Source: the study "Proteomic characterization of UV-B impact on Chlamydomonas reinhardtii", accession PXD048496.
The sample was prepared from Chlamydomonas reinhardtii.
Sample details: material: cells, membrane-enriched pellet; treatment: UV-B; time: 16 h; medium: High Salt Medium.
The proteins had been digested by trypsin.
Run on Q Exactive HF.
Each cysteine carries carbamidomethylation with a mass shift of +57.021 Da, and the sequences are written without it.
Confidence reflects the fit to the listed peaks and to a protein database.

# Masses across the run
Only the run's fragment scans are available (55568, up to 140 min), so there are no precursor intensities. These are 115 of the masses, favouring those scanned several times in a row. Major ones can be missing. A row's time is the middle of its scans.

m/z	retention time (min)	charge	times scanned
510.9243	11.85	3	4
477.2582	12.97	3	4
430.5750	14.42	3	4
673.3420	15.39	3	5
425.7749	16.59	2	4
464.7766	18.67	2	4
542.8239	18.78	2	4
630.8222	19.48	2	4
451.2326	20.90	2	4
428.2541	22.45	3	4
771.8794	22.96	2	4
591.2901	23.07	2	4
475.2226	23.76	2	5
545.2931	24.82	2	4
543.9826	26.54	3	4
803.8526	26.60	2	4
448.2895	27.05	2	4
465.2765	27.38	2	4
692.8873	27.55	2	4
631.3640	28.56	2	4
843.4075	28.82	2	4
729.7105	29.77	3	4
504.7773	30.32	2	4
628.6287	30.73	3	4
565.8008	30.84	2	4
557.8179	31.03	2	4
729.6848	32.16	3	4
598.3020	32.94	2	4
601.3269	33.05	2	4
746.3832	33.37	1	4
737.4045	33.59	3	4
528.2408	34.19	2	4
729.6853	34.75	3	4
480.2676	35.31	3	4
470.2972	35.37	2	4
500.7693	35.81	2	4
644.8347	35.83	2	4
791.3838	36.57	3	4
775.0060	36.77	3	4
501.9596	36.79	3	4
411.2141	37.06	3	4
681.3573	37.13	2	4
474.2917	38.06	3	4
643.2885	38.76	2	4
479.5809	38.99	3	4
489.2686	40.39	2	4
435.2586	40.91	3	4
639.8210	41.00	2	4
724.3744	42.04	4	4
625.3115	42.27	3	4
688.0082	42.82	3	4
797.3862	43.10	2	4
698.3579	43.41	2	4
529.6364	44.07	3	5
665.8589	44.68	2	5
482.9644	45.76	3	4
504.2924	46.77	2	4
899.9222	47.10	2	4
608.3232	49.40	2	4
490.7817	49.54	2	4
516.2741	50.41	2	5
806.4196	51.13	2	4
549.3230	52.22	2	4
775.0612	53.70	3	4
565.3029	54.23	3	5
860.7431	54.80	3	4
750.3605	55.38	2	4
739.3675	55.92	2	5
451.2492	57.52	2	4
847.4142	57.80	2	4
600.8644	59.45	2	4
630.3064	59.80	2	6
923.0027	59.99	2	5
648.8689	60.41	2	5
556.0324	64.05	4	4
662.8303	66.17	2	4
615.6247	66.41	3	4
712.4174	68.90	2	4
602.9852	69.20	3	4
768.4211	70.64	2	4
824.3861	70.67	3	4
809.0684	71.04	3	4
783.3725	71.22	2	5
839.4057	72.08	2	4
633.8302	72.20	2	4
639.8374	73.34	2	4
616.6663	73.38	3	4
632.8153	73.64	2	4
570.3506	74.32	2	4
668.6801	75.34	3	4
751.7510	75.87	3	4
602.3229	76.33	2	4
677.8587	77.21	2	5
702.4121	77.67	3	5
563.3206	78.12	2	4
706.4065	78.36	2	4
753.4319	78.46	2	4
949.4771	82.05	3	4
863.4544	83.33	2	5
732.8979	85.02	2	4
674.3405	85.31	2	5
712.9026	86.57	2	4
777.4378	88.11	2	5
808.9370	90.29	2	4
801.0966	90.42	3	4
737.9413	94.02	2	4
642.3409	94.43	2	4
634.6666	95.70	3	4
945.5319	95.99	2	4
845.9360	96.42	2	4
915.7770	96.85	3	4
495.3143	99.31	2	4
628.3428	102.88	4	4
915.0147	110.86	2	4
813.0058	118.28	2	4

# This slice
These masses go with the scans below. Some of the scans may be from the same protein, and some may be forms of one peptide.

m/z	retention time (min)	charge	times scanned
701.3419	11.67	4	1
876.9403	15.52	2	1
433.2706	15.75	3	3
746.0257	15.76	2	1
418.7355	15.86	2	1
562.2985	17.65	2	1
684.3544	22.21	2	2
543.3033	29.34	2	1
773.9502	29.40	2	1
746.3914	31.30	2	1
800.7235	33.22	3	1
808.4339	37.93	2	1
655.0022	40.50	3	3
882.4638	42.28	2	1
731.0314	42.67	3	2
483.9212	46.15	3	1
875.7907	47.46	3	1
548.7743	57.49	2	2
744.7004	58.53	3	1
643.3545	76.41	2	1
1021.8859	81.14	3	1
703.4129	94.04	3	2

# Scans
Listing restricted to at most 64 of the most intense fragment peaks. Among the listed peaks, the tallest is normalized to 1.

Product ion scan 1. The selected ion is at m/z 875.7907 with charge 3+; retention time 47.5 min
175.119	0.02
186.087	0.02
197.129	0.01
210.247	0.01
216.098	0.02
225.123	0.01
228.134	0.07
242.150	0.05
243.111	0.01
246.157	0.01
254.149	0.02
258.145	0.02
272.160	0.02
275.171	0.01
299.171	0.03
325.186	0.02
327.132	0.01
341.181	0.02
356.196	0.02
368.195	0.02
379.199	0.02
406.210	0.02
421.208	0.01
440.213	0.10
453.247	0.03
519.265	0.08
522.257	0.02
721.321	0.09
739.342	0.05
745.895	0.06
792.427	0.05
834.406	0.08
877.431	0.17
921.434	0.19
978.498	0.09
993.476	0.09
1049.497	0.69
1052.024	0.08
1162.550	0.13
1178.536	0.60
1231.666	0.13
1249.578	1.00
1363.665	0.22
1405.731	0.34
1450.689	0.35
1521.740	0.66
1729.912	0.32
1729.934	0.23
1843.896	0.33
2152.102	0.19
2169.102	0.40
Proposed peptide: LQNTPVQDPNISSPDKVLTTAMQK, probability 90%
From: Uncharacterized membrane protein ycf78 (ycf78, P36495)
Interpreted peaks:
175.119	0.02 (none)
186.087	0.02 (none)
197.129	0.01 (none)
210.247	0.01 (none)
216.098	0.02 (none)
225.123	0.01 (b2-NH3)
228.134	0.07 (none)
242.150	0.05 (b2)
243.111	0.01 (none)
246.157	0.01 (none)
254.149	0.02 (none)
258.145	0.02 (y2-NH3)
272.160	0.02 (none)
275.171	0.01 (y2)
299.171	0.03 (none)
325.186	0.02 (internal-PVQ)
327.132	0.01 (internal-DPN)
341.181	0.02 (internal-PDK)
356.196	0.02 (b3)
368.195	0.02 (none)
379.199	0.02 (none)
406.210	0.02 (y3)
421.208	0.01 (none)
440.213	0.10 (b4-NH3)
453.247	0.03 (none)
519.265	0.08 (none)
522.257	0.02 (none)
721.321	0.09 (none)
739.342	0.05 (none)
745.895	0.06 (none)
792.427	0.05 (y7)
834.406	0.08 (none)
877.431	0.17 (none)
921.434	0.19 (none)
978.498	0.09 (y18-NH3++)
993.476	0.09 (none)
1049.497	0.69 (none)
1052.024	0.08 (none)
1162.550	0.13 (none)
1178.536	0.60 (none)
1231.666	0.13 (y11)
1249.578	1.00 (none)
1363.665	0.22 (none)
1405.731	0.34 (y13)
1450.689	0.35 (none)
1521.740	0.66 (none)
1729.912	0.32 (y16)
1729.934	0.23 (none)
1843.896	0.33 (none)
2152.102	0.19 (y20-NH3)
2169.102	0.40 (y20)
Likely co-fragmented peptide: VQASLAEGASLSDAWSR/2 at m/z 874.43, with y1 = 175.119, b2 = 228.134, b3 = 299.171, y4 = 519.265, y6 = 721.321, y7 = 834.406, y8 = 921.434, y10 = 1049.497, y11 = 1178.536, y12 = 1249.578

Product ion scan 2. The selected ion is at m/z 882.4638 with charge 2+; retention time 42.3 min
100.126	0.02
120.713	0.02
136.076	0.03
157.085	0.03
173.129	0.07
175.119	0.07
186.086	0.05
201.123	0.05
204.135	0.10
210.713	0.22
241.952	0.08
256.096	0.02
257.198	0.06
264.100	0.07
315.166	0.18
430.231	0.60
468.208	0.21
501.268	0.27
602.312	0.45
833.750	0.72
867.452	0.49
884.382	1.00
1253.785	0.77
Proposed peptide: SINANYTSVLVTAPEGK, probability 90%
From: Peptidyl-prolyl cis-trans isomerase CYP38-like PsbQ-like domain-containing protein (CHLRE_06g303300v5, A8INE5)
Interpreted peaks:
100.126	0.02 (none)
120.713	0.02 (none)
136.076	0.03 (Y immonium)
157.085	0.03 (none)
173.129	0.07 (a2)
175.119	0.07 (none)
186.086	0.05 (none)
201.123	0.05 (b2)
204.135	0.10 (y2)
210.713	0.22 (none)
241.952	0.08 (none)
256.096	0.02 (none)
257.198	0.06 (none)
264.100	0.07 (none)
315.166	0.18 (b3)
430.231	0.60 (y4)
468.208	0.21 (none)
501.268	0.27 (y5)
602.312	0.45 (y6)
833.750	0.72 (none)
867.452	0.49 (none)
884.382	1.00 (none)
1253.785	0.77 (none)

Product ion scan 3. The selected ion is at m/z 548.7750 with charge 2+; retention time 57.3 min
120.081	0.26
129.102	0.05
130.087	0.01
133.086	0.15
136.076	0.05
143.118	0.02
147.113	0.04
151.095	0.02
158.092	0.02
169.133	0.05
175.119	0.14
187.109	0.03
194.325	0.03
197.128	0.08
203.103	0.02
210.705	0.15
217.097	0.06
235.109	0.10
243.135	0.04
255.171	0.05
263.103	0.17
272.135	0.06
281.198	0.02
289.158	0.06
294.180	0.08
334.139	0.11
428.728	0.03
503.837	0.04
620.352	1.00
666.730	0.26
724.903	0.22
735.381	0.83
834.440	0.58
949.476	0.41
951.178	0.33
Proposed peptide: FDVDAFINR, probability 99%
From: Uncharacterized membrane protein ycf78 (ycf78, P36495)
Interpreted peaks:
120.081	0.26 (F immonium)
129.102	0.05 (none)
130.087	0.01 (none)
133.086	0.15 (none)
136.076	0.05 (none)
143.118	0.02 (none)
147.113	0.04 (none)
151.095	0.02 (none)
158.092	0.02 (y1-NH3)
169.133	0.05 (none)
175.119	0.14 (y1)
187.109	0.03 (none)
194.325	0.03 (none)
197.128	0.08 (none)
203.103	0.02 (none)
210.705	0.15 (none)
217.097	0.06 (none)
235.109	0.10 (a2)
243.135	0.04 (none)
255.171	0.05 (none)
263.103	0.17 (b2)
272.135	0.06 (y2-NH3)
281.198	0.02 (none)
289.158	0.06 (y2)
294.180	0.08 (none)
334.139	0.11 (internal-DAF)
428.728	0.03 (none)
503.837	0.04 (none)
620.352	1.00 (y5)
666.730	0.26 (none)
724.903	0.22 (none)
735.381	0.83 (y6)
834.440	0.58 (y7)
949.476	0.41 (y8)
951.178	0.33 (none)

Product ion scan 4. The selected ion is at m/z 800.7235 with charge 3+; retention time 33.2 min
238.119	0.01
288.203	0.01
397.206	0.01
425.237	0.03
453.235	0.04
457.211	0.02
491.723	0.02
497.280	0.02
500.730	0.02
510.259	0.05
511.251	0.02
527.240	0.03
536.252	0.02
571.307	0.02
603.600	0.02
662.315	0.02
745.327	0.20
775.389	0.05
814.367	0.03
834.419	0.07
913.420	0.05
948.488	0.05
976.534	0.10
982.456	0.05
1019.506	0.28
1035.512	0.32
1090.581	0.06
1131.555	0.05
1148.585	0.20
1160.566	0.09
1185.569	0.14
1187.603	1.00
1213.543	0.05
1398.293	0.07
Proposed peptide: MRDEAAAPASAAAPAPFLTEEQR, probability 90%
From: MI domain-containing protein (CHLRE_09g415800v5, A0A2K3DG12)
Interpreted peaks:
238.119	0.01 (none)
288.203	0.01 (none)
397.206	0.01 (none)
425.237	0.03 (none)
453.235	0.04 (none)
457.211	0.02 (b9++)
491.723	0.02 (b10-H2O++)
497.280	0.02 (none)
500.730	0.02 (b10++)
510.259	0.05 (y8++)
511.251	0.02 (none)
527.240	0.03 (b11-H2O++)
536.252	0.02 (b11++)
571.307	0.02 (none)
603.600	0.02 (none)
662.315	0.02 (y5)
745.327	0.20 (b7)
775.389	0.05 (y6)
814.367	0.03 (none)
834.419	0.07 (none)
913.420	0.05 (b9)
948.488	0.05 (none)
976.534	0.10 (none)
982.456	0.05 (b10-H2O)
1019.506	0.28 (y8)
1035.512	0.32 (none)
1090.581	0.06 (none)
1131.555	0.05 (none)
1148.585	0.20 (none)
1160.566	0.09 (none)
1185.569	0.14 (a13)
1187.603	1.00 (y10)
1213.543	0.05 (b13)
1398.293	0.07 (none)

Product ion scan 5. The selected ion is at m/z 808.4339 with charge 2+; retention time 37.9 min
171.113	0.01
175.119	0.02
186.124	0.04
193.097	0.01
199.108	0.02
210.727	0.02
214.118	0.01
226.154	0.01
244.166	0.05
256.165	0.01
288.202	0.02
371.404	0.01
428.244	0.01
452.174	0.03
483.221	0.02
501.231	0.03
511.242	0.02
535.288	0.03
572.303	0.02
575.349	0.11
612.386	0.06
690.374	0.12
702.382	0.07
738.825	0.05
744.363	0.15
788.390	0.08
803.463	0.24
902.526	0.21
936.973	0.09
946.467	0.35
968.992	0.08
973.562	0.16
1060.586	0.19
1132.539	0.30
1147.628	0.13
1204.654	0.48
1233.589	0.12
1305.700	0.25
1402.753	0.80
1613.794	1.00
Proposed peptide: NVPTGSSAVIDSTVLR, probability 99%
From: Uncharacterized membrane protein ycf78 (ycf78, P36495)
Interpreted peaks:
171.113	0.01 (internal-AV)
175.119	0.02 (y1)
186.124	0.04 (a2)
193.097	0.01 (none)
199.108	0.02 (internal-PT)
210.727	0.02 (none)
214.118	0.01 (b2)
226.154	0.01 (none)
244.166	0.05 (none)
256.165	0.01 (none)
288.202	0.02 (y2)
371.404	0.01 (none)
428.244	0.01 (none)
452.174	0.03 (none)
483.221	0.02 (none)
501.231	0.03 (internal-PTGSSA)
511.242	0.02 (none)
535.288	0.03 (none)
572.303	0.02 (none)
575.349	0.11 (y5)
612.386	0.06 (none)
690.374	0.12 (y6)
702.382	0.07 (none)
738.825	0.05 (none)
744.363	0.15 (none)
788.390	0.08 (none)
803.463	0.24 (y7)
902.526	0.21 (y8)
936.973	0.09 (none)
946.467	0.35 (none)
968.992	0.08 (none)
973.562	0.16 (y9)
1060.586	0.19 (y10)
1132.539	0.30 (none)
1147.628	0.13 (y11)
1204.654	0.48 (y12)
1233.589	0.12 (none)
1305.700	0.25 (y13)
1402.753	0.80 (y14)
1613.794	1.00 (none)

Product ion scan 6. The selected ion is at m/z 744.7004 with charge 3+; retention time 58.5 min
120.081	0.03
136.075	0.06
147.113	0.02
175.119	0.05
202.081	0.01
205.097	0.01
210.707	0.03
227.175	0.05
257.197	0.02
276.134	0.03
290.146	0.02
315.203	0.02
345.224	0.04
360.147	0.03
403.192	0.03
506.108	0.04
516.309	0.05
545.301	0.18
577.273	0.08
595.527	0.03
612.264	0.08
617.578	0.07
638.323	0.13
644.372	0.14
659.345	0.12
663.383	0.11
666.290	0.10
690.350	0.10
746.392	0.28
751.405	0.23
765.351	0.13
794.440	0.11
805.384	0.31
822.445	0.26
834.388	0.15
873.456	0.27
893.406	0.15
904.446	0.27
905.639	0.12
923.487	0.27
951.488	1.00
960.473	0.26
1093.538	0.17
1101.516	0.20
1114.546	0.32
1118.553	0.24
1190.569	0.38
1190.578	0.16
Proposed peptide: (pyro)-QAIRDAIAEYGTSNDVAEVAR, probability 99%
From: MI domain-containing protein (CHLRE_09g415800v5, A0A2K3DG12)
Interpreted peaks:
120.081	0.03 (none)
136.075	0.06 (Y immonium)
147.113	0.02 (none)
175.119	0.05 (y1)
202.081	0.01 (internal-SN)
205.097	0.01 (none)
210.707	0.03 (none)
227.175	0.05 (none)
257.197	0.02 (none)
276.134	0.03 (none)
290.146	0.02 (none)
315.203	0.02 (none)
345.224	0.04 (y3)
360.147	0.03 (none)
403.192	0.03 (none)
506.108	0.04 (none)
516.309	0.05 (none)
545.301	0.18 (y5)
577.273	0.08 (none)
595.527	0.03 (none)
612.264	0.08 (none)
617.578	0.07 (none)
638.323	0.13 (b6)
644.372	0.14 (y6)
659.345	0.12 (none)
663.383	0.11 (none)
666.290	0.10 (none)
690.350	0.10 (none)
746.392	0.28 (none)
751.405	0.23 (b7)
765.351	0.13 (none)
794.440	0.11 (none)
805.384	0.31 (none)
822.445	0.26 (b8)
834.388	0.15 (none)
873.456	0.27 (none)
893.406	0.15 (none)
904.446	0.27 (none)
905.639	0.12 (none)
923.487	0.27 (a9)
951.488	1.00 (b9)
960.473	0.26 (y9)
1093.538	0.17 (none)
1101.516	0.20 (y11-NH3)
1114.546	0.32 (b10)
1118.553	0.24 (none)
1190.569	0.38 (none)
1190.578	0.16 (none)

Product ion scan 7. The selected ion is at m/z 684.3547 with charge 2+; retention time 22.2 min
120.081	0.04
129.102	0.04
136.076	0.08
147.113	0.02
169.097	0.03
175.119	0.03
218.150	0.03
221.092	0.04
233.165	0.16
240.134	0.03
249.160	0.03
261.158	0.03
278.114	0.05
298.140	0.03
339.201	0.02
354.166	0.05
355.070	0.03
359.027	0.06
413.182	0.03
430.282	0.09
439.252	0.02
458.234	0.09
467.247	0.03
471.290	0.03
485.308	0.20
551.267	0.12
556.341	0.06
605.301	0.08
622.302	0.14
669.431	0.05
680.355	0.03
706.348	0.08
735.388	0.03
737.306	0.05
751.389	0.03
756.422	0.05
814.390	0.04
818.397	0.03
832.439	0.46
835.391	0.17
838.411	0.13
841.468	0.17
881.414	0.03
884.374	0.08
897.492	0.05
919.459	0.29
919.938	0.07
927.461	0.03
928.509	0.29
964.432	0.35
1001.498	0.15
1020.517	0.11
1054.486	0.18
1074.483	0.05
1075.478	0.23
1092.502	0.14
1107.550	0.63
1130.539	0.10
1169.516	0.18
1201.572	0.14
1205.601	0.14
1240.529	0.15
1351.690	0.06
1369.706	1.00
Proposed peptide: FISTSPLASTESK, probability 99%
From: Uncharacterized membrane protein ycf78 (ycf78, P36495)
Interpreted peaks:
120.081	0.04 (F immonium)
129.102	0.04 (y1-H2O)
136.076	0.08 (none)
147.113	0.02 (y1)
169.097	0.03 (none)
175.119	0.03 (none)
218.150	0.03 (none)
221.092	0.04 (none)
233.165	0.16 (a2)
240.134	0.03 (none)
249.160	0.03 (none)
261.158	0.03 (b2)
278.114	0.05 (none)
298.140	0.03 (none)
339.201	0.02 (none)
354.166	0.05 (none)
355.070	0.03 (none)
359.027	0.06 (none)
413.182	0.03 (none)
430.282	0.09 (none)
439.252	0.02 (none)
458.234	0.09 (none)
467.247	0.03 (none)
471.290	0.03 (none)
485.308	0.20 (none)
551.267	0.12 (y5)
556.341	0.06 (none)
605.301	0.08 (none)
622.302	0.14 (y6)
669.431	0.05 (none)
680.355	0.03 (none)
706.348	0.08 (none)
735.388	0.03 (y7)
737.306	0.05 (none)
751.389	0.03 (none)
756.422	0.05 (none)
814.390	0.04 (none)
818.397	0.03 (none)
832.439	0.46 (y8)
835.391	0.17 (none)
838.411	0.13 (none)
841.468	0.17 (none)
881.414	0.03 (none)
884.374	0.08 (none)
897.492	0.05 (none)
919.459	0.29 (none)
919.938	0.07 (none)
927.461	0.03 (none)
928.509	0.29 (none)
964.432	0.35 (none)
1001.498	0.15 (none)
1020.517	0.11 (y10)
1054.486	0.18 (none)
1074.483	0.05 (none)
1075.478	0.23 (none)
1092.502	0.14 (none)
1107.550	0.63 (y11)
1130.539	0.10 (none)
1169.516	0.18 (none)
1201.572	0.14 (none)
1205.601	0.14 (none)
1240.529	0.15 (none)
1351.690	0.06 (none)
1369.706	1.00 (none)

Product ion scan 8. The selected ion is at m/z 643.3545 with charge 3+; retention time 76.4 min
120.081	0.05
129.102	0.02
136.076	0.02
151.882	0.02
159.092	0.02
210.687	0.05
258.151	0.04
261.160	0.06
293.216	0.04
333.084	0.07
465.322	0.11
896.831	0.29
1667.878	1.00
Proposed peptide: FLVAYEAAGVSFSLVLNK, probability 60%
From: EngC GTPase domain-containing protein (CHLRE_10g436600v5, A0A2K3DA81), if the peptide is right
Interpreted peaks:
120.081	0.05 (F immonium)
129.102	0.02 (y1-H2O)
136.076	0.02 (Y immonium)
151.882	0.02 (none)
159.092	0.02 (none)
210.687	0.05 (none)
258.151	0.04 (none)
261.160	0.06 (b2)
293.216	0.04 (none)
333.084	0.07 (none)
465.322	0.11 (none)
896.831	0.29 (none)
1667.878	1.00 (b16)

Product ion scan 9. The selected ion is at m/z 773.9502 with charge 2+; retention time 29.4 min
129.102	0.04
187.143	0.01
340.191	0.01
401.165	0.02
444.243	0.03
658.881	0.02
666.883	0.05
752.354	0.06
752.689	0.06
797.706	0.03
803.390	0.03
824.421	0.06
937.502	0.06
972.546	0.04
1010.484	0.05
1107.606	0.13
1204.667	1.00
Proposed peptide: TIKPGLIYTNSALR, probability 90%
From: Uncharacterized membrane protein ycf78 (ycf78, P36495)
Interpreted peaks:
129.102	0.04 (none)
187.143	0.01 (a2)
340.191	0.01 (none)
401.165	0.02 (none)
444.243	0.03 (none)
658.881	0.02 (none)
666.883	0.05 (y12++)
752.354	0.06 (none)
752.689	0.06 (none)
797.706	0.03 (none)
803.390	0.03 (none)
824.421	0.06 (y7)
937.502	0.06 (y8)
972.546	0.04 (none)
1010.484	0.05 (none)
1107.606	0.13 (y10)
1204.667	1.00 (y11)

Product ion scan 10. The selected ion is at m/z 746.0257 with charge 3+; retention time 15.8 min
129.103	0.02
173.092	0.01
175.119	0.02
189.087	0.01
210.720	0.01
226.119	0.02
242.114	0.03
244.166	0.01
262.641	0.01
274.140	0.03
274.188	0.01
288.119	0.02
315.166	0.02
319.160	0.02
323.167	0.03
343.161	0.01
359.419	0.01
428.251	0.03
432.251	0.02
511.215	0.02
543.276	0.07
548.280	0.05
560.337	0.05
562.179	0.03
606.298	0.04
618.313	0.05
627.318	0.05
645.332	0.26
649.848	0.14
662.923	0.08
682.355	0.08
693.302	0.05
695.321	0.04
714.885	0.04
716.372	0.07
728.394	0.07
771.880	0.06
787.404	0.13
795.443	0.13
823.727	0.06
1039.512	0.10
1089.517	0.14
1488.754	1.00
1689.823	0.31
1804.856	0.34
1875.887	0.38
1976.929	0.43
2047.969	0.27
Proposed peptide: STATADFEDGRGAAVAAPSGTAGR, probability 99%
From: SAP domain-containing protein (CHLRE_09g394700v5, A0A2K3DD86)
Interpreted peaks:
129.103	0.02 (none)
173.092	0.01 (internal-TA)
175.119	0.02 (y1)
189.087	0.01 (b2)
210.720	0.01 (none)
226.119	0.02 (none)
242.114	0.03 (b3-H2O)
244.166	0.01 (none)
262.641	0.01 (none)
274.140	0.03 (internal-TAT)
274.188	0.01 (none)
288.119	0.02 (internal-TAD)
315.166	0.02 (none)
319.160	0.02 (none)
323.167	0.03 (y7++)
343.161	0.01 (b4-H2O)
359.419	0.01 (none)
428.251	0.03 (none)
432.251	0.02 (none)
511.215	0.02 (none)
543.276	0.07 (none)
548.280	0.05 (y6)
560.337	0.05 (none)
562.179	0.03 (none)
606.298	0.04 (none)
618.313	0.05 (none)
627.318	0.05 (y7-H2O)
645.332	0.26 (y7)
649.848	0.14 (y15++)
662.923	0.08 (none)
682.355	0.08 (none)
693.302	0.05 (none)
695.321	0.04 (none)
714.885	0.04 (none)
716.372	0.07 (y8)
728.394	0.07 (none)
771.880	0.06 (y17++)
787.404	0.13 (y9)
795.443	0.13 (none)
823.727	0.06 (none)
1039.512	0.10 (none)
1089.517	0.14 (none)
1488.754	1.00 (none)
1689.823	0.31 (y18)
1804.856	0.34 (y19)
1875.887	0.38 (y20)
1976.929	0.43 (y21)
2047.969	0.27 (y22)

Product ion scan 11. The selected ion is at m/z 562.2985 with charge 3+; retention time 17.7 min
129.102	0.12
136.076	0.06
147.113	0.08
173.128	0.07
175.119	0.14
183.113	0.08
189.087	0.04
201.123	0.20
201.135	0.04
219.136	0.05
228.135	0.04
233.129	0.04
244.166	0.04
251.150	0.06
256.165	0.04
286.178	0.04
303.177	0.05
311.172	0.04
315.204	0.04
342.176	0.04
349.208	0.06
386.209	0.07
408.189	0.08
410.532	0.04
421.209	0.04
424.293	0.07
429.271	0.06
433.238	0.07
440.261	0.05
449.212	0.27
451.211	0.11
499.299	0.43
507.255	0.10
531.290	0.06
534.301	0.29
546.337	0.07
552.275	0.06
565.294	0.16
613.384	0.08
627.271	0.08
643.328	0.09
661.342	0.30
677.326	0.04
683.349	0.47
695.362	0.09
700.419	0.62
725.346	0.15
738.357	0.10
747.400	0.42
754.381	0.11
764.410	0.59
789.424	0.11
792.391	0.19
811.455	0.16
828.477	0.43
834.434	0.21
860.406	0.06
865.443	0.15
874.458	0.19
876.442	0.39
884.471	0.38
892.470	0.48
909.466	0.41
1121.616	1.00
Proposed peptide: unidentified

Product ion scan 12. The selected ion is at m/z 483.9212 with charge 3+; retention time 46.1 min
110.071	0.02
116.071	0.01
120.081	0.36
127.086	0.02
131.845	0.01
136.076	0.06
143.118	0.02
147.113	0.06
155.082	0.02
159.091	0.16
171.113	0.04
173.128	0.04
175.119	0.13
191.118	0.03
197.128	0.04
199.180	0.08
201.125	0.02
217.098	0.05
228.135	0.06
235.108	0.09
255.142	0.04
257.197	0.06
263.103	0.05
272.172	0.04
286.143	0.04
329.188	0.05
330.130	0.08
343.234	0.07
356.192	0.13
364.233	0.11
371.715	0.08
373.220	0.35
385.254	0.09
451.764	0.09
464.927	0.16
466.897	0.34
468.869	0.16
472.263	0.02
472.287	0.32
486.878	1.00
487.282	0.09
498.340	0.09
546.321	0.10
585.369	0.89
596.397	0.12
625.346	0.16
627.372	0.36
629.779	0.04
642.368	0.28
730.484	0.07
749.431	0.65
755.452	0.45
Proposed peptide: FDVDAFINRQPK, probability 99%
From: Uncharacterized membrane protein ycf78 (ycf78, P36495)
Interpreted peaks:
110.071	0.02 (none)
116.071	0.01 (none)
120.081	0.36 (F immonium)
127.086	0.02 (none)
131.845	0.01 (none)
136.076	0.06 (none)
143.118	0.02 (none)
147.113	0.06 (y1)
155.082	0.02 (none)
159.091	0.16 (none)
171.113	0.04 (none)
173.128	0.04 (none)
175.119	0.13 (none)
191.118	0.03 (none)
197.128	0.04 (none)
199.180	0.08 (none)
201.125	0.02 (none)
217.098	0.05 (none)
228.135	0.06 (none)
235.108	0.09 (a2)
255.142	0.04 (none)
257.197	0.06 (none)
263.103	0.05 (b2)
272.172	0.04 (none)
286.143	0.04 (none)
329.188	0.05 (none)
330.130	0.08 (internal-DVD)
343.234	0.07 (none)
356.192	0.13 (none)
364.233	0.11 (none)
371.715	0.08 (none)
373.220	0.35 (none)
385.254	0.09 (none)
451.764	0.09 (y7++)
464.927	0.16 (none)
466.897	0.34 (none)
468.869	0.16 (none)
472.263	0.02 (none)
472.287	0.32 (none)
486.878	1.00 (none)
487.282	0.09 (y8++)
498.340	0.09 (none)
546.321	0.10 (none)
585.369	0.89 (none)
596.397	0.12 (none)
625.346	0.16 (y5-NH3)
627.372	0.36 (none)
629.779	0.04 (none)
642.368	0.28 (y5)
730.484	0.07 (none)
749.431	0.65 (none)
755.452	0.45 (y6)
Likely co-fragmented peptide: ILHSINALLVPTR/3 at m/z 482.96, with y1 = 175.119, b3 = 364.233, y3 = 373.220, y4 = 472.287, y5 = 585.369, b7 = 749.431

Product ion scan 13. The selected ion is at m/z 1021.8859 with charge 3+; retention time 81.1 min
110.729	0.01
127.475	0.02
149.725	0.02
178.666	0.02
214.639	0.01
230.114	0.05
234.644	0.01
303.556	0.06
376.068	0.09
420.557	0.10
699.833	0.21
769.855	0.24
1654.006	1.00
Proposed peptide: TQYNNNSTLTTTAPLTLVRPLNVYLQK, probability 60%
From: Uncharacterized membrane protein ycf78 (ycf78, P36495), if the peptide is right
Interpreted peaks:
110.729	0.01 (none)
127.475	0.02 (none)
149.725	0.02 (none)
178.666	0.02 (none)
214.639	0.01 (none)
230.114	0.05 (b2)
234.644	0.01 (none)
303.556	0.06 (none)
376.068	0.09 (none)
420.557	0.10 (none)
699.833	0.21 (none)
769.855	0.24 (none)
1654.006	1.00 (y14)

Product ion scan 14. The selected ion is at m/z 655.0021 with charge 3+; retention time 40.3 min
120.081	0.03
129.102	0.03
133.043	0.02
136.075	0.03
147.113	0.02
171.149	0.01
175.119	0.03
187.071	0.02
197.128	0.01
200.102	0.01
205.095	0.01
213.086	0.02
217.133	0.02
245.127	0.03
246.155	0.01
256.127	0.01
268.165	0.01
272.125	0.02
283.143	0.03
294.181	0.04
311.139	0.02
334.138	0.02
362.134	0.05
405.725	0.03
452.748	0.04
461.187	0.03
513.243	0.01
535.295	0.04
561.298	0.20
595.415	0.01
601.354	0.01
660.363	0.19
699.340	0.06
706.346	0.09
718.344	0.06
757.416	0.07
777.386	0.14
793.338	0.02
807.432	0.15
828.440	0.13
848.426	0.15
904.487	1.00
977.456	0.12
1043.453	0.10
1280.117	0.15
Proposed peptide: VTKLDAEAACPFVGESLR, probability 90%
From: Uroporphyrinogen decarboxylase (CHLRE_11g467700v5, A8JC21)
Interpreted peaks:
120.081	0.03 (F immonium)
129.102	0.03 (none)
133.043	0.02 (C(cam) immonium)
136.075	0.03 (none)
147.113	0.02 (none)
171.149	0.01 (none)
175.119	0.03 (y1)
187.071	0.02 (internal-DA)
197.128	0.01 (none)
200.102	0.01 (none)
205.095	0.01 (none)
213.086	0.02 (none)
217.133	0.02 (internal-PF-CO)
245.127	0.03 (internal-PF)
246.155	0.01 (none)
256.127	0.01 (none)
268.165	0.01 (none)
272.125	0.02 (internal-AEA)
283.143	0.03 (none)
294.181	0.04 (none)
311.139	0.02 (none)
334.138	0.02 (none)
362.134	0.05 (none)
405.725	0.03 (b8-H2O++)
452.748	0.04 (y8++)
461.187	0.03 (none)
513.243	0.01 (none)
535.295	0.04 (none)
561.298	0.20 (y5)
595.415	0.01 (none)
601.354	0.01 (none)
660.363	0.19 (y6)
699.340	0.06 (none)
706.346	0.09 (none)
718.344	0.06 (none)
757.416	0.07 (b7)
777.386	0.14 (none)
793.338	0.02 (none)
807.432	0.15 (y7)
828.440	0.13 (b8)
848.426	0.15 (none)
904.487	1.00 (y8)
977.456	0.12 (none)
1043.453	0.10 (none)
1280.117	0.15 (none)

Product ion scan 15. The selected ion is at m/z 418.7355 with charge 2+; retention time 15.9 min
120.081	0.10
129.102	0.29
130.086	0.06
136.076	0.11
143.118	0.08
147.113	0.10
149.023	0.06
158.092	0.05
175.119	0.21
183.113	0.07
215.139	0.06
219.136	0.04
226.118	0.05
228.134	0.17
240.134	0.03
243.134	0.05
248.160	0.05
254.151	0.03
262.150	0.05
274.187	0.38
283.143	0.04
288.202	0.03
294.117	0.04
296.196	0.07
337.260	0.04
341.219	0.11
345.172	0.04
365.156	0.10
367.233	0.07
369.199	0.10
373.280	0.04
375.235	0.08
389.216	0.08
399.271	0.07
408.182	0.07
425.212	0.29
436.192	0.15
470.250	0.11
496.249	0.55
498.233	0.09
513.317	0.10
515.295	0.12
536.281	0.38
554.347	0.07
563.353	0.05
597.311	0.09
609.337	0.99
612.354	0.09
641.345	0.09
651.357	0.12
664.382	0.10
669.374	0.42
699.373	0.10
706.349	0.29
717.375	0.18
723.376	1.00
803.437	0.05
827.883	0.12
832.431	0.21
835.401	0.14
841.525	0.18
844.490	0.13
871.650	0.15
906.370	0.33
Proposed peptide: INLAYSR, probability 99%
From: Uncharacterized protein (CHLRE_06g275650v5, A8HVA6)
Interpreted peaks:
120.081	0.10 (none)
129.102	0.29 (none)
130.086	0.06 (none)
136.076	0.11 (Y immonium)
143.118	0.08 (none)
147.113	0.10 (none)
149.023	0.06 (none)
158.092	0.05 (y1-NH3)
175.119	0.21 (y1)
183.113	0.07 (none)
215.139	0.06 (none)
219.136	0.04 (none)
226.118	0.05 (none)
228.134	0.17 (b2)
240.134	0.03 (none)
243.134	0.05 (none)
248.160	0.05 (none)
254.151	0.03 (none)
262.150	0.05 (y2)
274.187	0.38 (none)
283.143	0.04 (none)
288.202	0.03 (none)
294.117	0.04 (none)
296.196	0.07 (none)
337.260	0.04 (none)
341.219	0.11 (b3)
345.172	0.04 (none)
365.156	0.10 (none)
367.233	0.07 (none)
369.199	0.10 (none)
373.280	0.04 (none)
375.235	0.08 (none)
389.216	0.08 (none)
399.271	0.07 (none)
408.182	0.07 (y3-NH3)
425.212	0.29 (y3)
436.192	0.15 (none)
470.250	0.11 (none)
496.249	0.55 (y4)
498.233	0.09 (none)
513.317	0.10 (none)
515.295	0.12 (none)
536.281	0.38 (none)
554.347	0.07 (none)
563.353	0.05 (none)
597.311	0.09 (none)
609.337	0.99 (y5)
612.354	0.09 (none)
641.345	0.09 (none)
651.357	0.12 (none)
664.382	0.10 (none)
669.374	0.42 (none)
699.373	0.10 (none)
706.349	0.29 (y6-NH3)
717.375	0.18 (none)
723.376	1.00 (y6)
803.437	0.05 (none)
827.883	0.12 (none)
832.431	0.21 (none)
835.401	0.14 (none)
841.525	0.18 (none)
844.490	0.13 (none)
871.650	0.15 (none)
906.370	0.33 (none)

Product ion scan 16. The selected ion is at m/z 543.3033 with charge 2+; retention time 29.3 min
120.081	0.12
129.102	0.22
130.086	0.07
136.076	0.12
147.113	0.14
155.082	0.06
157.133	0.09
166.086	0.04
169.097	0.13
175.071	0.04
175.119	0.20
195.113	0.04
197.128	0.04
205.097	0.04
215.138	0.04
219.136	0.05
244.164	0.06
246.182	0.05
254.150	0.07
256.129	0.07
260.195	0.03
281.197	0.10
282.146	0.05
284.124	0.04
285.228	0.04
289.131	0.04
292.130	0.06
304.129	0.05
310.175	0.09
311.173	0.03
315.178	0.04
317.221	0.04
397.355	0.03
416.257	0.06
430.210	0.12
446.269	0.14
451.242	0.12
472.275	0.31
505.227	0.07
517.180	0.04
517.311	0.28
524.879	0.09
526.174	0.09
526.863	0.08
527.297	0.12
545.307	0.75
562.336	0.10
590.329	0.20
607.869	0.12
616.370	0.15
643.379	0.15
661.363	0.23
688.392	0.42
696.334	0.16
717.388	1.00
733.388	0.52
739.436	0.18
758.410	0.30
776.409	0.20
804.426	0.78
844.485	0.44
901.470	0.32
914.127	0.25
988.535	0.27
Proposed peptide: AIPAFNPEVK, probability 99%
From: Peptidyl-prolyl cis-trans isomerase CYP38-like PsbQ-like domain-containing protein (CHLRE_06g303300v5, A8INE5)
Interpreted peaks:
120.081	0.12 (F immonium)
129.102	0.22 (y1-H2O)
130.086	0.07 (y1-NH3)
136.076	0.12 (none)
147.113	0.14 (y1)
155.082	0.06 (none)
157.133	0.09 (a2)
166.086	0.04 (none)
169.097	0.13 (none)
175.071	0.04 (none)
175.119	0.20 (none)
195.113	0.04 (none)
197.128	0.04 (none)
205.097	0.04 (none)
215.138	0.04 (none)
219.136	0.05 (none)
244.164	0.06 (none)
246.182	0.05 (y2)
254.150	0.07 (none)
256.129	0.07 (none)
260.195	0.03 (none)
281.197	0.10 (none)
282.146	0.05 (none)
284.124	0.04 (none)
285.228	0.04 (none)
289.131	0.04 (none)
292.130	0.06 (none)
304.129	0.05 (none)
310.175	0.09 (none)
311.173	0.03 (none)
315.178	0.04 (none)
317.221	0.04 (none)
397.355	0.03 (none)
416.257	0.06 (none)
430.210	0.12 (internal-PAFN)
446.269	0.14 (none)
451.242	0.12 (y8++)
472.275	0.31 (y4)
505.227	0.07 (none)
517.180	0.04 (none)
517.311	0.28 (none)
524.879	0.09 (none)
526.174	0.09 (none)
526.863	0.08 (none)
527.297	0.12 (none)
545.307	0.75 (none)
562.336	0.10 (none)
590.329	0.20 (none)
607.869	0.12 (none)
616.370	0.15 (none)
643.379	0.15 (none)
661.363	0.23 (none)
688.392	0.42 (none)
696.334	0.16 (none)
717.388	1.00 (none)
733.388	0.52 (y6)
739.436	0.18 (none)
758.410	0.30 (none)
776.409	0.20 (none)
804.426	0.78 (y7)
844.485	0.44 (none)
901.470	0.32 (y8)
914.127	0.25 (none)
988.535	0.27 (none)

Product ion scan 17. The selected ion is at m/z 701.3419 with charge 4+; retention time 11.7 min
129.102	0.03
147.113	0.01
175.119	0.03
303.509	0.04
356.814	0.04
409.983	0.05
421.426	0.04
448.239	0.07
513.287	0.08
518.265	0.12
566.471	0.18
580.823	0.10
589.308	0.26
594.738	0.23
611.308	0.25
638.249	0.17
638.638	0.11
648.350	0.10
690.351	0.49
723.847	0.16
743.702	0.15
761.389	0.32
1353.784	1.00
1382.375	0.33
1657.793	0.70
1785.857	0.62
Proposed peptide: KLEPIEEDTAHHGAEQQQATAAGSQR, probability 90%
From: Fcf2 pre-rRNA processing C-terminal domain-containing protein (CHLRE_03g194150v5, A8IWK7)
Interpreted peaks:
129.102	0.03 (none)
147.113	0.01 (none)
175.119	0.03 (y1)
303.509	0.04 (none)
356.814	0.04 (none)
409.983	0.05 (none)
421.426	0.04 (none)
448.239	0.07 (none)
513.287	0.08 (none)
518.265	0.12 (y5)
566.471	0.18 (none)
580.823	0.10 (none)
589.308	0.26 (y6)
594.738	0.23 (none)
611.308	0.25 (none)
638.249	0.17 (none)
638.638	0.11 (b17+++)
648.350	0.10 (none)
690.351	0.49 (y7)
723.847	0.16 (none)
743.702	0.15 (none)
761.389	0.32 (y8)
1353.784	1.00 (none)
1382.375	0.33 (none)
1657.793	0.70 (b15)
1785.857	0.62 (b16)

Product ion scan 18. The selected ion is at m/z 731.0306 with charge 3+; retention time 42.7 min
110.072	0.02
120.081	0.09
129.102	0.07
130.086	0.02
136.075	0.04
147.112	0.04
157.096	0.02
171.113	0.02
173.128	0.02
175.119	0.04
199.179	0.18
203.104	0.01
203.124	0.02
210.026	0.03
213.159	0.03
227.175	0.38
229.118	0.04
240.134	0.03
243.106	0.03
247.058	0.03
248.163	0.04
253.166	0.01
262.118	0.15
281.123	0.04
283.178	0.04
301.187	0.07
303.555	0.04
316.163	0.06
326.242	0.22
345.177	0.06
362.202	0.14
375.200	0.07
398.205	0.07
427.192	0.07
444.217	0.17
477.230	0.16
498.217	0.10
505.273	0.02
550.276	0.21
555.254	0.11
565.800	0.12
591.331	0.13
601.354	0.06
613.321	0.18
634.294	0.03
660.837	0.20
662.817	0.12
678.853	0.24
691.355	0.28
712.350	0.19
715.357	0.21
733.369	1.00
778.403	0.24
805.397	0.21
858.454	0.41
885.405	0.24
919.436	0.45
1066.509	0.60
Proposed peptide: ILVMPSNQQNFNNTLDNTK, probability 99%
From: Uncharacterized membrane protein ycf78 (ycf78, P36495)
Interpreted peaks:
110.072	0.02 (none)
120.081	0.09 (F immonium)
129.102	0.07 (y1-H2O)
130.086	0.02 (y1-NH3)
136.075	0.04 (none)
147.112	0.04 (y1)
157.096	0.02 (none)
171.113	0.02 (none)
173.128	0.02 (none)
175.119	0.04 (none)
199.179	0.18 (a2)
203.104	0.01 (none)
203.124	0.02 (none)
210.026	0.03 (none)
213.159	0.03 (none)
227.175	0.38 (b2)
229.118	0.04 (none)
240.134	0.03 (none)
243.106	0.03 (none)
247.058	0.03 (none)
248.163	0.04 (y2)
253.166	0.01 (none)
262.118	0.15 (none)
281.123	0.04 (none)
283.178	0.04 (none)
301.187	0.07 (none)
303.555	0.04 (none)
316.163	0.06 (none)
326.242	0.22 (b3)
345.177	0.06 (y3-NH3)
362.202	0.14 (y3)
375.200	0.07 (none)
398.205	0.07 (none)
427.192	0.07 (internal-PSNQ)
444.217	0.17 (none)
477.230	0.16 (y4)
498.217	0.10 (none)
505.273	0.02 (none)
550.276	0.21 (none)
555.254	0.11 (none)
565.800	0.12 (none)
591.331	0.13 (none)
601.354	0.06 (none)
613.321	0.18 (none)
634.294	0.03 (none)
660.837	0.20 (none)
662.817	0.12 (none)
678.853	0.24 (none)
691.355	0.28 (y6)
712.350	0.19 (none)
715.357	0.21 (none)
733.369	1.00 (none)
778.403	0.24 (none)
805.397	0.21 (y7)
858.454	0.41 (none)
885.405	0.24 (none)
919.436	0.45 (y8)
1066.509	0.60 (y9)

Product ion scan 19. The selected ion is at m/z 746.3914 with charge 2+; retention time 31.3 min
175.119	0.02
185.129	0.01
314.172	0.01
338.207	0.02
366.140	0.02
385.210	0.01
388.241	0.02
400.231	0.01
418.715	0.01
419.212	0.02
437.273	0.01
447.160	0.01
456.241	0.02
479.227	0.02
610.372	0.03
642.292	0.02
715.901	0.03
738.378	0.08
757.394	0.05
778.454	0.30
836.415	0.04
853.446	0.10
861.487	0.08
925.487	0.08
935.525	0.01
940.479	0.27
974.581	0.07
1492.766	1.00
Proposed peptide: (pyro)-QLLVDSPPACRPR, probability 90%
From: CBM20 domain-containing protein (CHLRE_17g719900v5, A0A2K3CQ83)
Interpreted peaks:
175.119	0.02 (y1)
185.129	0.01 (none)
314.172	0.01 (none)
338.207	0.02 (b3)
366.140	0.02 (none)
385.210	0.01 (none)
388.241	0.02 (none)
400.231	0.01 (none)
418.715	0.01 (y7-NH3++)
419.212	0.02 (none)
437.273	0.01 (b4)
447.160	0.01 (none)
456.241	0.02 (none)
479.227	0.02 (none)
610.372	0.03 (none)
642.292	0.02 (none)
715.901	0.03 (none)
738.378	0.08 (none)
757.394	0.05 (none)
778.454	0.30 (none)
836.415	0.04 (y7-NH3)
853.446	0.10 (y7)
861.487	0.08 (none)
925.487	0.08 (none)
935.525	0.01 (none)
940.479	0.27 (y8)
974.581	0.07 (none)
1492.766	1.00 (none)

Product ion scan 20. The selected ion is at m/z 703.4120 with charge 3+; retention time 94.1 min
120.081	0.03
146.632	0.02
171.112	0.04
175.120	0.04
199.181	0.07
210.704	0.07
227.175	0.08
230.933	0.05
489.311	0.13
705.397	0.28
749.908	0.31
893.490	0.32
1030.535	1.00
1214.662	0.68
Proposed peptide: LLVALTPSVIAHSALAAGFTR, probability 90%
From: MI domain-containing protein (CHLRE_09g415800v5, A0A2K3DG12)
Interpreted peaks:
120.081	0.03 (F immonium)
146.632	0.02 (none)
171.112	0.04 (internal-VA)
175.120	0.04 (y1)
199.181	0.07 (a2)
210.704	0.07 (none)
227.175	0.08 (b2)
230.933	0.05 (none)
489.311	0.13 (none)
705.397	0.28 (none)
749.908	0.31 (none)
893.490	0.32 (y9)
1030.535	1.00 (y10)
1214.662	0.68 (y12)

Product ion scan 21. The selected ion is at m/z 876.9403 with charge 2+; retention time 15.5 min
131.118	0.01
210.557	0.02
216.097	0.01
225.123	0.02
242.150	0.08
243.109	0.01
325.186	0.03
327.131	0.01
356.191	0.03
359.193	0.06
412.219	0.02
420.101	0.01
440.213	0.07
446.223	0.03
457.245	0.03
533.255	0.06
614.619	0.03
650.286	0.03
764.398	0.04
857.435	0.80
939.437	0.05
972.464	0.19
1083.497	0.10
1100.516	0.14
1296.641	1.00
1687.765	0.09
Against scan 1, this peptide measures about 872.48 Da lighter. Recurring here: that scan's b2 and b3. Shifted by that mass: scan 1's y13 to 533.255 (y5 here), y16 to 857.435 (y8 here), y20 to 1296.641 (y12 here).
Proposed peptide: LQNTPVQDPNISSPDK, probability 99%
From: Uncharacterized membrane protein ycf78 (ycf78, P36495)
Interpreted peaks:
131.118	0.01 (none)
210.557	0.02 (none)
216.097	0.01 (internal-NT)
225.123	0.02 (b2-NH3)
242.150	0.08 (b2)
243.109	0.01 (internal-QN)
325.186	0.03 (internal-PVQ)
327.131	0.01 (internal-DPN)
356.191	0.03 (b3)
359.193	0.06 (y3)
412.219	0.02 (internal-NTPV)
420.101	0.01 (none)
440.213	0.07 (b4-NH3)
446.223	0.03 (y4)
457.245	0.03 (b4)
533.255	0.06 (y5)
614.619	0.03 (none)
650.286	0.03 (none)
764.398	0.04 (b7-NH3)
857.435	0.80 (y8)
939.437	0.05 (none)
972.464	0.19 (y9)
1083.497	0.10 (y10-NH3)
1100.516	0.14 (y10)
1296.641	1.00 (y12)
1687.765	0.09 (none)

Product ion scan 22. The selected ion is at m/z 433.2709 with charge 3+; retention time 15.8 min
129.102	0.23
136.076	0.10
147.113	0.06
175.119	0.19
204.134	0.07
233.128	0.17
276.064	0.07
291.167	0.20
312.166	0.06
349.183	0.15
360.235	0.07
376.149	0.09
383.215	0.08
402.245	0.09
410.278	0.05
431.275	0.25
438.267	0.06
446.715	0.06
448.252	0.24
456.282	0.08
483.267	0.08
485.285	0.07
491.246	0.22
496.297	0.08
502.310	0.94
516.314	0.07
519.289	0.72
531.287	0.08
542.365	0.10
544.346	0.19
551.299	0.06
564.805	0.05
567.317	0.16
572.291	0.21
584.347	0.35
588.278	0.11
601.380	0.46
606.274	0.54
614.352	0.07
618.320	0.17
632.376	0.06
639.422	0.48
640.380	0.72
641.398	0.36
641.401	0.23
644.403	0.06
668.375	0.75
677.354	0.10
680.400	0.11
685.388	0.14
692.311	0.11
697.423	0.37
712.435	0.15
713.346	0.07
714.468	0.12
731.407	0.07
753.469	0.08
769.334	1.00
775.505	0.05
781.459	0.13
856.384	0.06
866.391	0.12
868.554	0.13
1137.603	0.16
Proposed peptide: KVLDQLVAAGKR, probability 99%
From: MI domain-containing protein (CHLRE_09g415800v5, A0A2K3DG12)
Interpreted peaks:
129.102	0.23 (none)
136.076	0.10 (none)
147.113	0.06 (none)
175.119	0.19 (y1)
204.134	0.07 (none)
233.128	0.17 (none)
276.064	0.07 (none)
291.167	0.20 (none)
312.166	0.06 (none)
349.183	0.15 (none)
360.235	0.07 (y3)
376.149	0.09 (none)
383.215	0.08 (none)
402.245	0.09 (none)
410.278	0.05 (none)
431.275	0.25 (y4)
438.267	0.06 (b4-H2O)
446.715	0.06 (none)
448.252	0.24 (none)
456.282	0.08 (b4)
483.267	0.08 (none)
485.285	0.07 (y5-NH3)
491.246	0.22 (none)
496.297	0.08 (none)
502.310	0.94 (y5)
516.314	0.07 (none)
519.289	0.72 (none)
531.287	0.08 (none)
542.365	0.10 (none)
544.346	0.19 (none)
551.299	0.06 (none)
564.805	0.05 (none)
567.317	0.16 (b5-NH3)
572.291	0.21 (none)
584.347	0.35 (b5)
588.278	0.11 (none)
601.380	0.46 (y6)
606.274	0.54 (none)
614.352	0.07 (none)
618.320	0.17 (none)
632.376	0.06 (none)
639.422	0.48 (none)
640.380	0.72 (none)
641.398	0.36 (none)
641.401	0.23 (none)
644.403	0.06 (none)
668.375	0.75 (none)
677.354	0.10 (none)
680.400	0.11 (b6-NH3)
685.388	0.14 (none)
692.311	0.11 (none)
697.423	0.37 (b6)
712.435	0.15 (none)
713.346	0.07 (none)
714.468	0.12 (y7)
731.407	0.07 (none)
753.469	0.08 (none)
769.334	1.00 (none)
775.505	0.05 (none)
781.459	0.13 (none)
856.384	0.06 (none)
866.391	0.12 (none)
868.554	0.13 (none)
1137.603	0.16 (none)

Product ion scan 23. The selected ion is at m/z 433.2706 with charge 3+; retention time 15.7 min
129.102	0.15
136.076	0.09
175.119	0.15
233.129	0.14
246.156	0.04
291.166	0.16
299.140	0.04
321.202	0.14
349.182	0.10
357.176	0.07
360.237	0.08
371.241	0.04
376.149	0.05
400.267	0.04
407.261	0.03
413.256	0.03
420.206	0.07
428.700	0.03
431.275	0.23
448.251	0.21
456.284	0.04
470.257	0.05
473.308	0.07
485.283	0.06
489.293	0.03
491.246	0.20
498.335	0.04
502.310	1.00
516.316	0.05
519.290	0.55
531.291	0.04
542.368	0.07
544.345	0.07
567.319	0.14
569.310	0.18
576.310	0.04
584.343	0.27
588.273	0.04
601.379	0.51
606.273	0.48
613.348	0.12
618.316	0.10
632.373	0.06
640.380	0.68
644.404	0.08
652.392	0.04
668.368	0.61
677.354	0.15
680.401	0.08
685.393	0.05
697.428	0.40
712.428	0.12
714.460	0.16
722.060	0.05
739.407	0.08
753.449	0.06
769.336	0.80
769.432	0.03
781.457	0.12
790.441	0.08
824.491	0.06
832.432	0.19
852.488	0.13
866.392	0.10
The same precursor as scan 22 and at about the same time. The peaks in common include scan 22's b5, b6, y1, y3, y4, y5, y6 and y7.
Proposed peptide: KVLDQLVAAGKR, probability 99%
From: MI domain-containing protein (CHLRE_09g415800v5, A0A2K3DG12)
Interpreted peaks:
129.102	0.15 (none)
136.076	0.09 (none)
175.119	0.15 (y1)
233.129	0.14 (none)
246.156	0.04 (none)
291.166	0.16 (none)
299.140	0.04 (none)
321.202	0.14 (none)
349.182	0.10 (none)
357.176	0.07 (internal-LDQ)
360.237	0.08 (y3)
371.241	0.04 (none)
376.149	0.05 (none)
400.267	0.04 (none)
407.261	0.03 (none)
413.256	0.03 (y8-NH3++)
420.206	0.07 (none)
428.700	0.03 (none)
431.275	0.23 (y4)
448.251	0.21 (none)
456.284	0.04 (b4)
470.257	0.05 (none)
473.308	0.07 (none)
485.283	0.06 (y5-NH3)
489.293	0.03 (b10-H2O++)
491.246	0.20 (none)
498.335	0.04 (none)
502.310	1.00 (y5)
516.316	0.05 (none)
519.290	0.55 (none)
531.291	0.04 (none)
542.368	0.07 (none)
544.345	0.07 (none)
567.319	0.14 (b5-NH3)
569.310	0.18 (none)
576.310	0.04 (none)
584.343	0.27 (b5)
588.273	0.04 (none)
601.379	0.51 (y6)
606.273	0.48 (none)
613.348	0.12 (none)
618.316	0.10 (none)
632.373	0.06 (none)
640.380	0.68 (none)
644.404	0.08 (none)
652.392	0.04 (none)
668.368	0.61 (none)
677.354	0.15 (none)
680.401	0.08 (b6-NH3)
685.393	0.05 (none)
697.428	0.40 (b6)
712.428	0.12 (none)
714.460	0.16 (y7)
722.060	0.05 (none)
739.407	0.08 (none)
753.449	0.06 (none)
769.336	0.80 (none)
769.432	0.03 (none)
781.457	0.12 (none)
790.441	0.08 (none)
824.491	0.06 (none)
832.432	0.19 (none)
852.488	0.13 (none)
866.392	0.10 (none)

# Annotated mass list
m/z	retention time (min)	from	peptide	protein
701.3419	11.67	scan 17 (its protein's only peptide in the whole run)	KLEPIEEDTAHHGAEQQQATAAGSQR	Fcf2 pre-rRNA processing C-terminal domain-containing protein (A8IWK7) (rests on one peptide)
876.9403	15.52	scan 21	LQNTPVQDPNISSPDK	ycf78
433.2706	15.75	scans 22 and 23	KVLDQLVAAGKR	MI domain-containing protein (A0A2K3DG12)
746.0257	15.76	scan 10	STATADFEDGRGAAVAAPSGTAGR	SAP domain-containing protein (A0A2K3DD86)
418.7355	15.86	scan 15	INLAYSR	Uncharacterized protein (A8HVA6)
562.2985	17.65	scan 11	not assigned	-
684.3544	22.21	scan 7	FISTSPLASTESK	ycf78
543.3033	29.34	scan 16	AIPAFNPEVK	Peptidyl-prolyl cis-trans isomerase CYP38-like PsbQ-like domain-containing protein (A8INE5)
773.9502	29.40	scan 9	TIKPGLIYTNSALR	ycf78
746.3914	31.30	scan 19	(pyro)-QLLVDSPPACRPR	CBM20 domain-containing protein (A0A2K3CQ83)
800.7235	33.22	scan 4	MRDEAAAPASAAAPAPFLTEEQR	MI domain-containing protein (A0A2K3DG12)
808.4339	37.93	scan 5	NVPTGSSAVIDSTVLR	ycf78
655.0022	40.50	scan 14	VTKLDAEAACPFVGESLR	Uroporphyrinogen decarboxylase (A8JC21)
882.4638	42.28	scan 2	SINANYTSVLVTAPEGK	Peptidyl-prolyl cis-trans isomerase CYP38-like PsbQ-like domain-containing protein (A8INE5)
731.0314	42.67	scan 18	ILVMPSNQQNFNNTLDNTK	ycf78
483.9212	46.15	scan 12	FDVDAFINRQPK	ycf78
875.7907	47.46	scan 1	LQNTPVQDPNISSPDKVLTTAMQK	ycf78
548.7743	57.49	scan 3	FDVDAFINR	ycf78
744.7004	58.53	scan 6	(pyro)-QAIRDAIAEYGTSNDVAEVAR	MI domain-containing protein (A0A2K3DG12)
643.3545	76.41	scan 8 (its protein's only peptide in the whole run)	FLVAYEAAGVSFSLVLNK (uncertain)	EngC GTPase domain-containing protein (A0A2K3DA81), if the peptide is right (rests on one peptide)
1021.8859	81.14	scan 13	TQYNNNSTLTTTAPLTLVRPLNVYLQK (uncertain)	ycf78, if the peptide is right
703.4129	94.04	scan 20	LLVALTPSVIAHSALAAGFTR	MI domain-containing protein (A0A2K3DG12)

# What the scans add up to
- Scans 1, 3, 5, 7, 9, 12, 18 and 21: 8 peptides of Uncharacterized membrane protein ycf78 (ycf78, P36495). These scans cover residues 502-514, 555-568, 756-774, 844-855, 1112-1135 and 1296-1311 of its 1995 residues. Scan 13 may belong here too.
- Scans 2 and 16: 2 peptides of Peptidyl-prolyl cis-trans isomerase CYP38-like PsbQ-like domain-containing protein (CHLRE_06g303300v5, A8INE5). These scans cover residues 78-87 and 264-280 of its 398 residues.
- Scans 4, 6, 20, 22 and 23: 4 peptides of MI domain-containing protein (CHLRE_09g415800v5, A0A2K3DG12). These scans cover residues 1-23, 519-539, 625-645 and 742-753 of its 760 residues.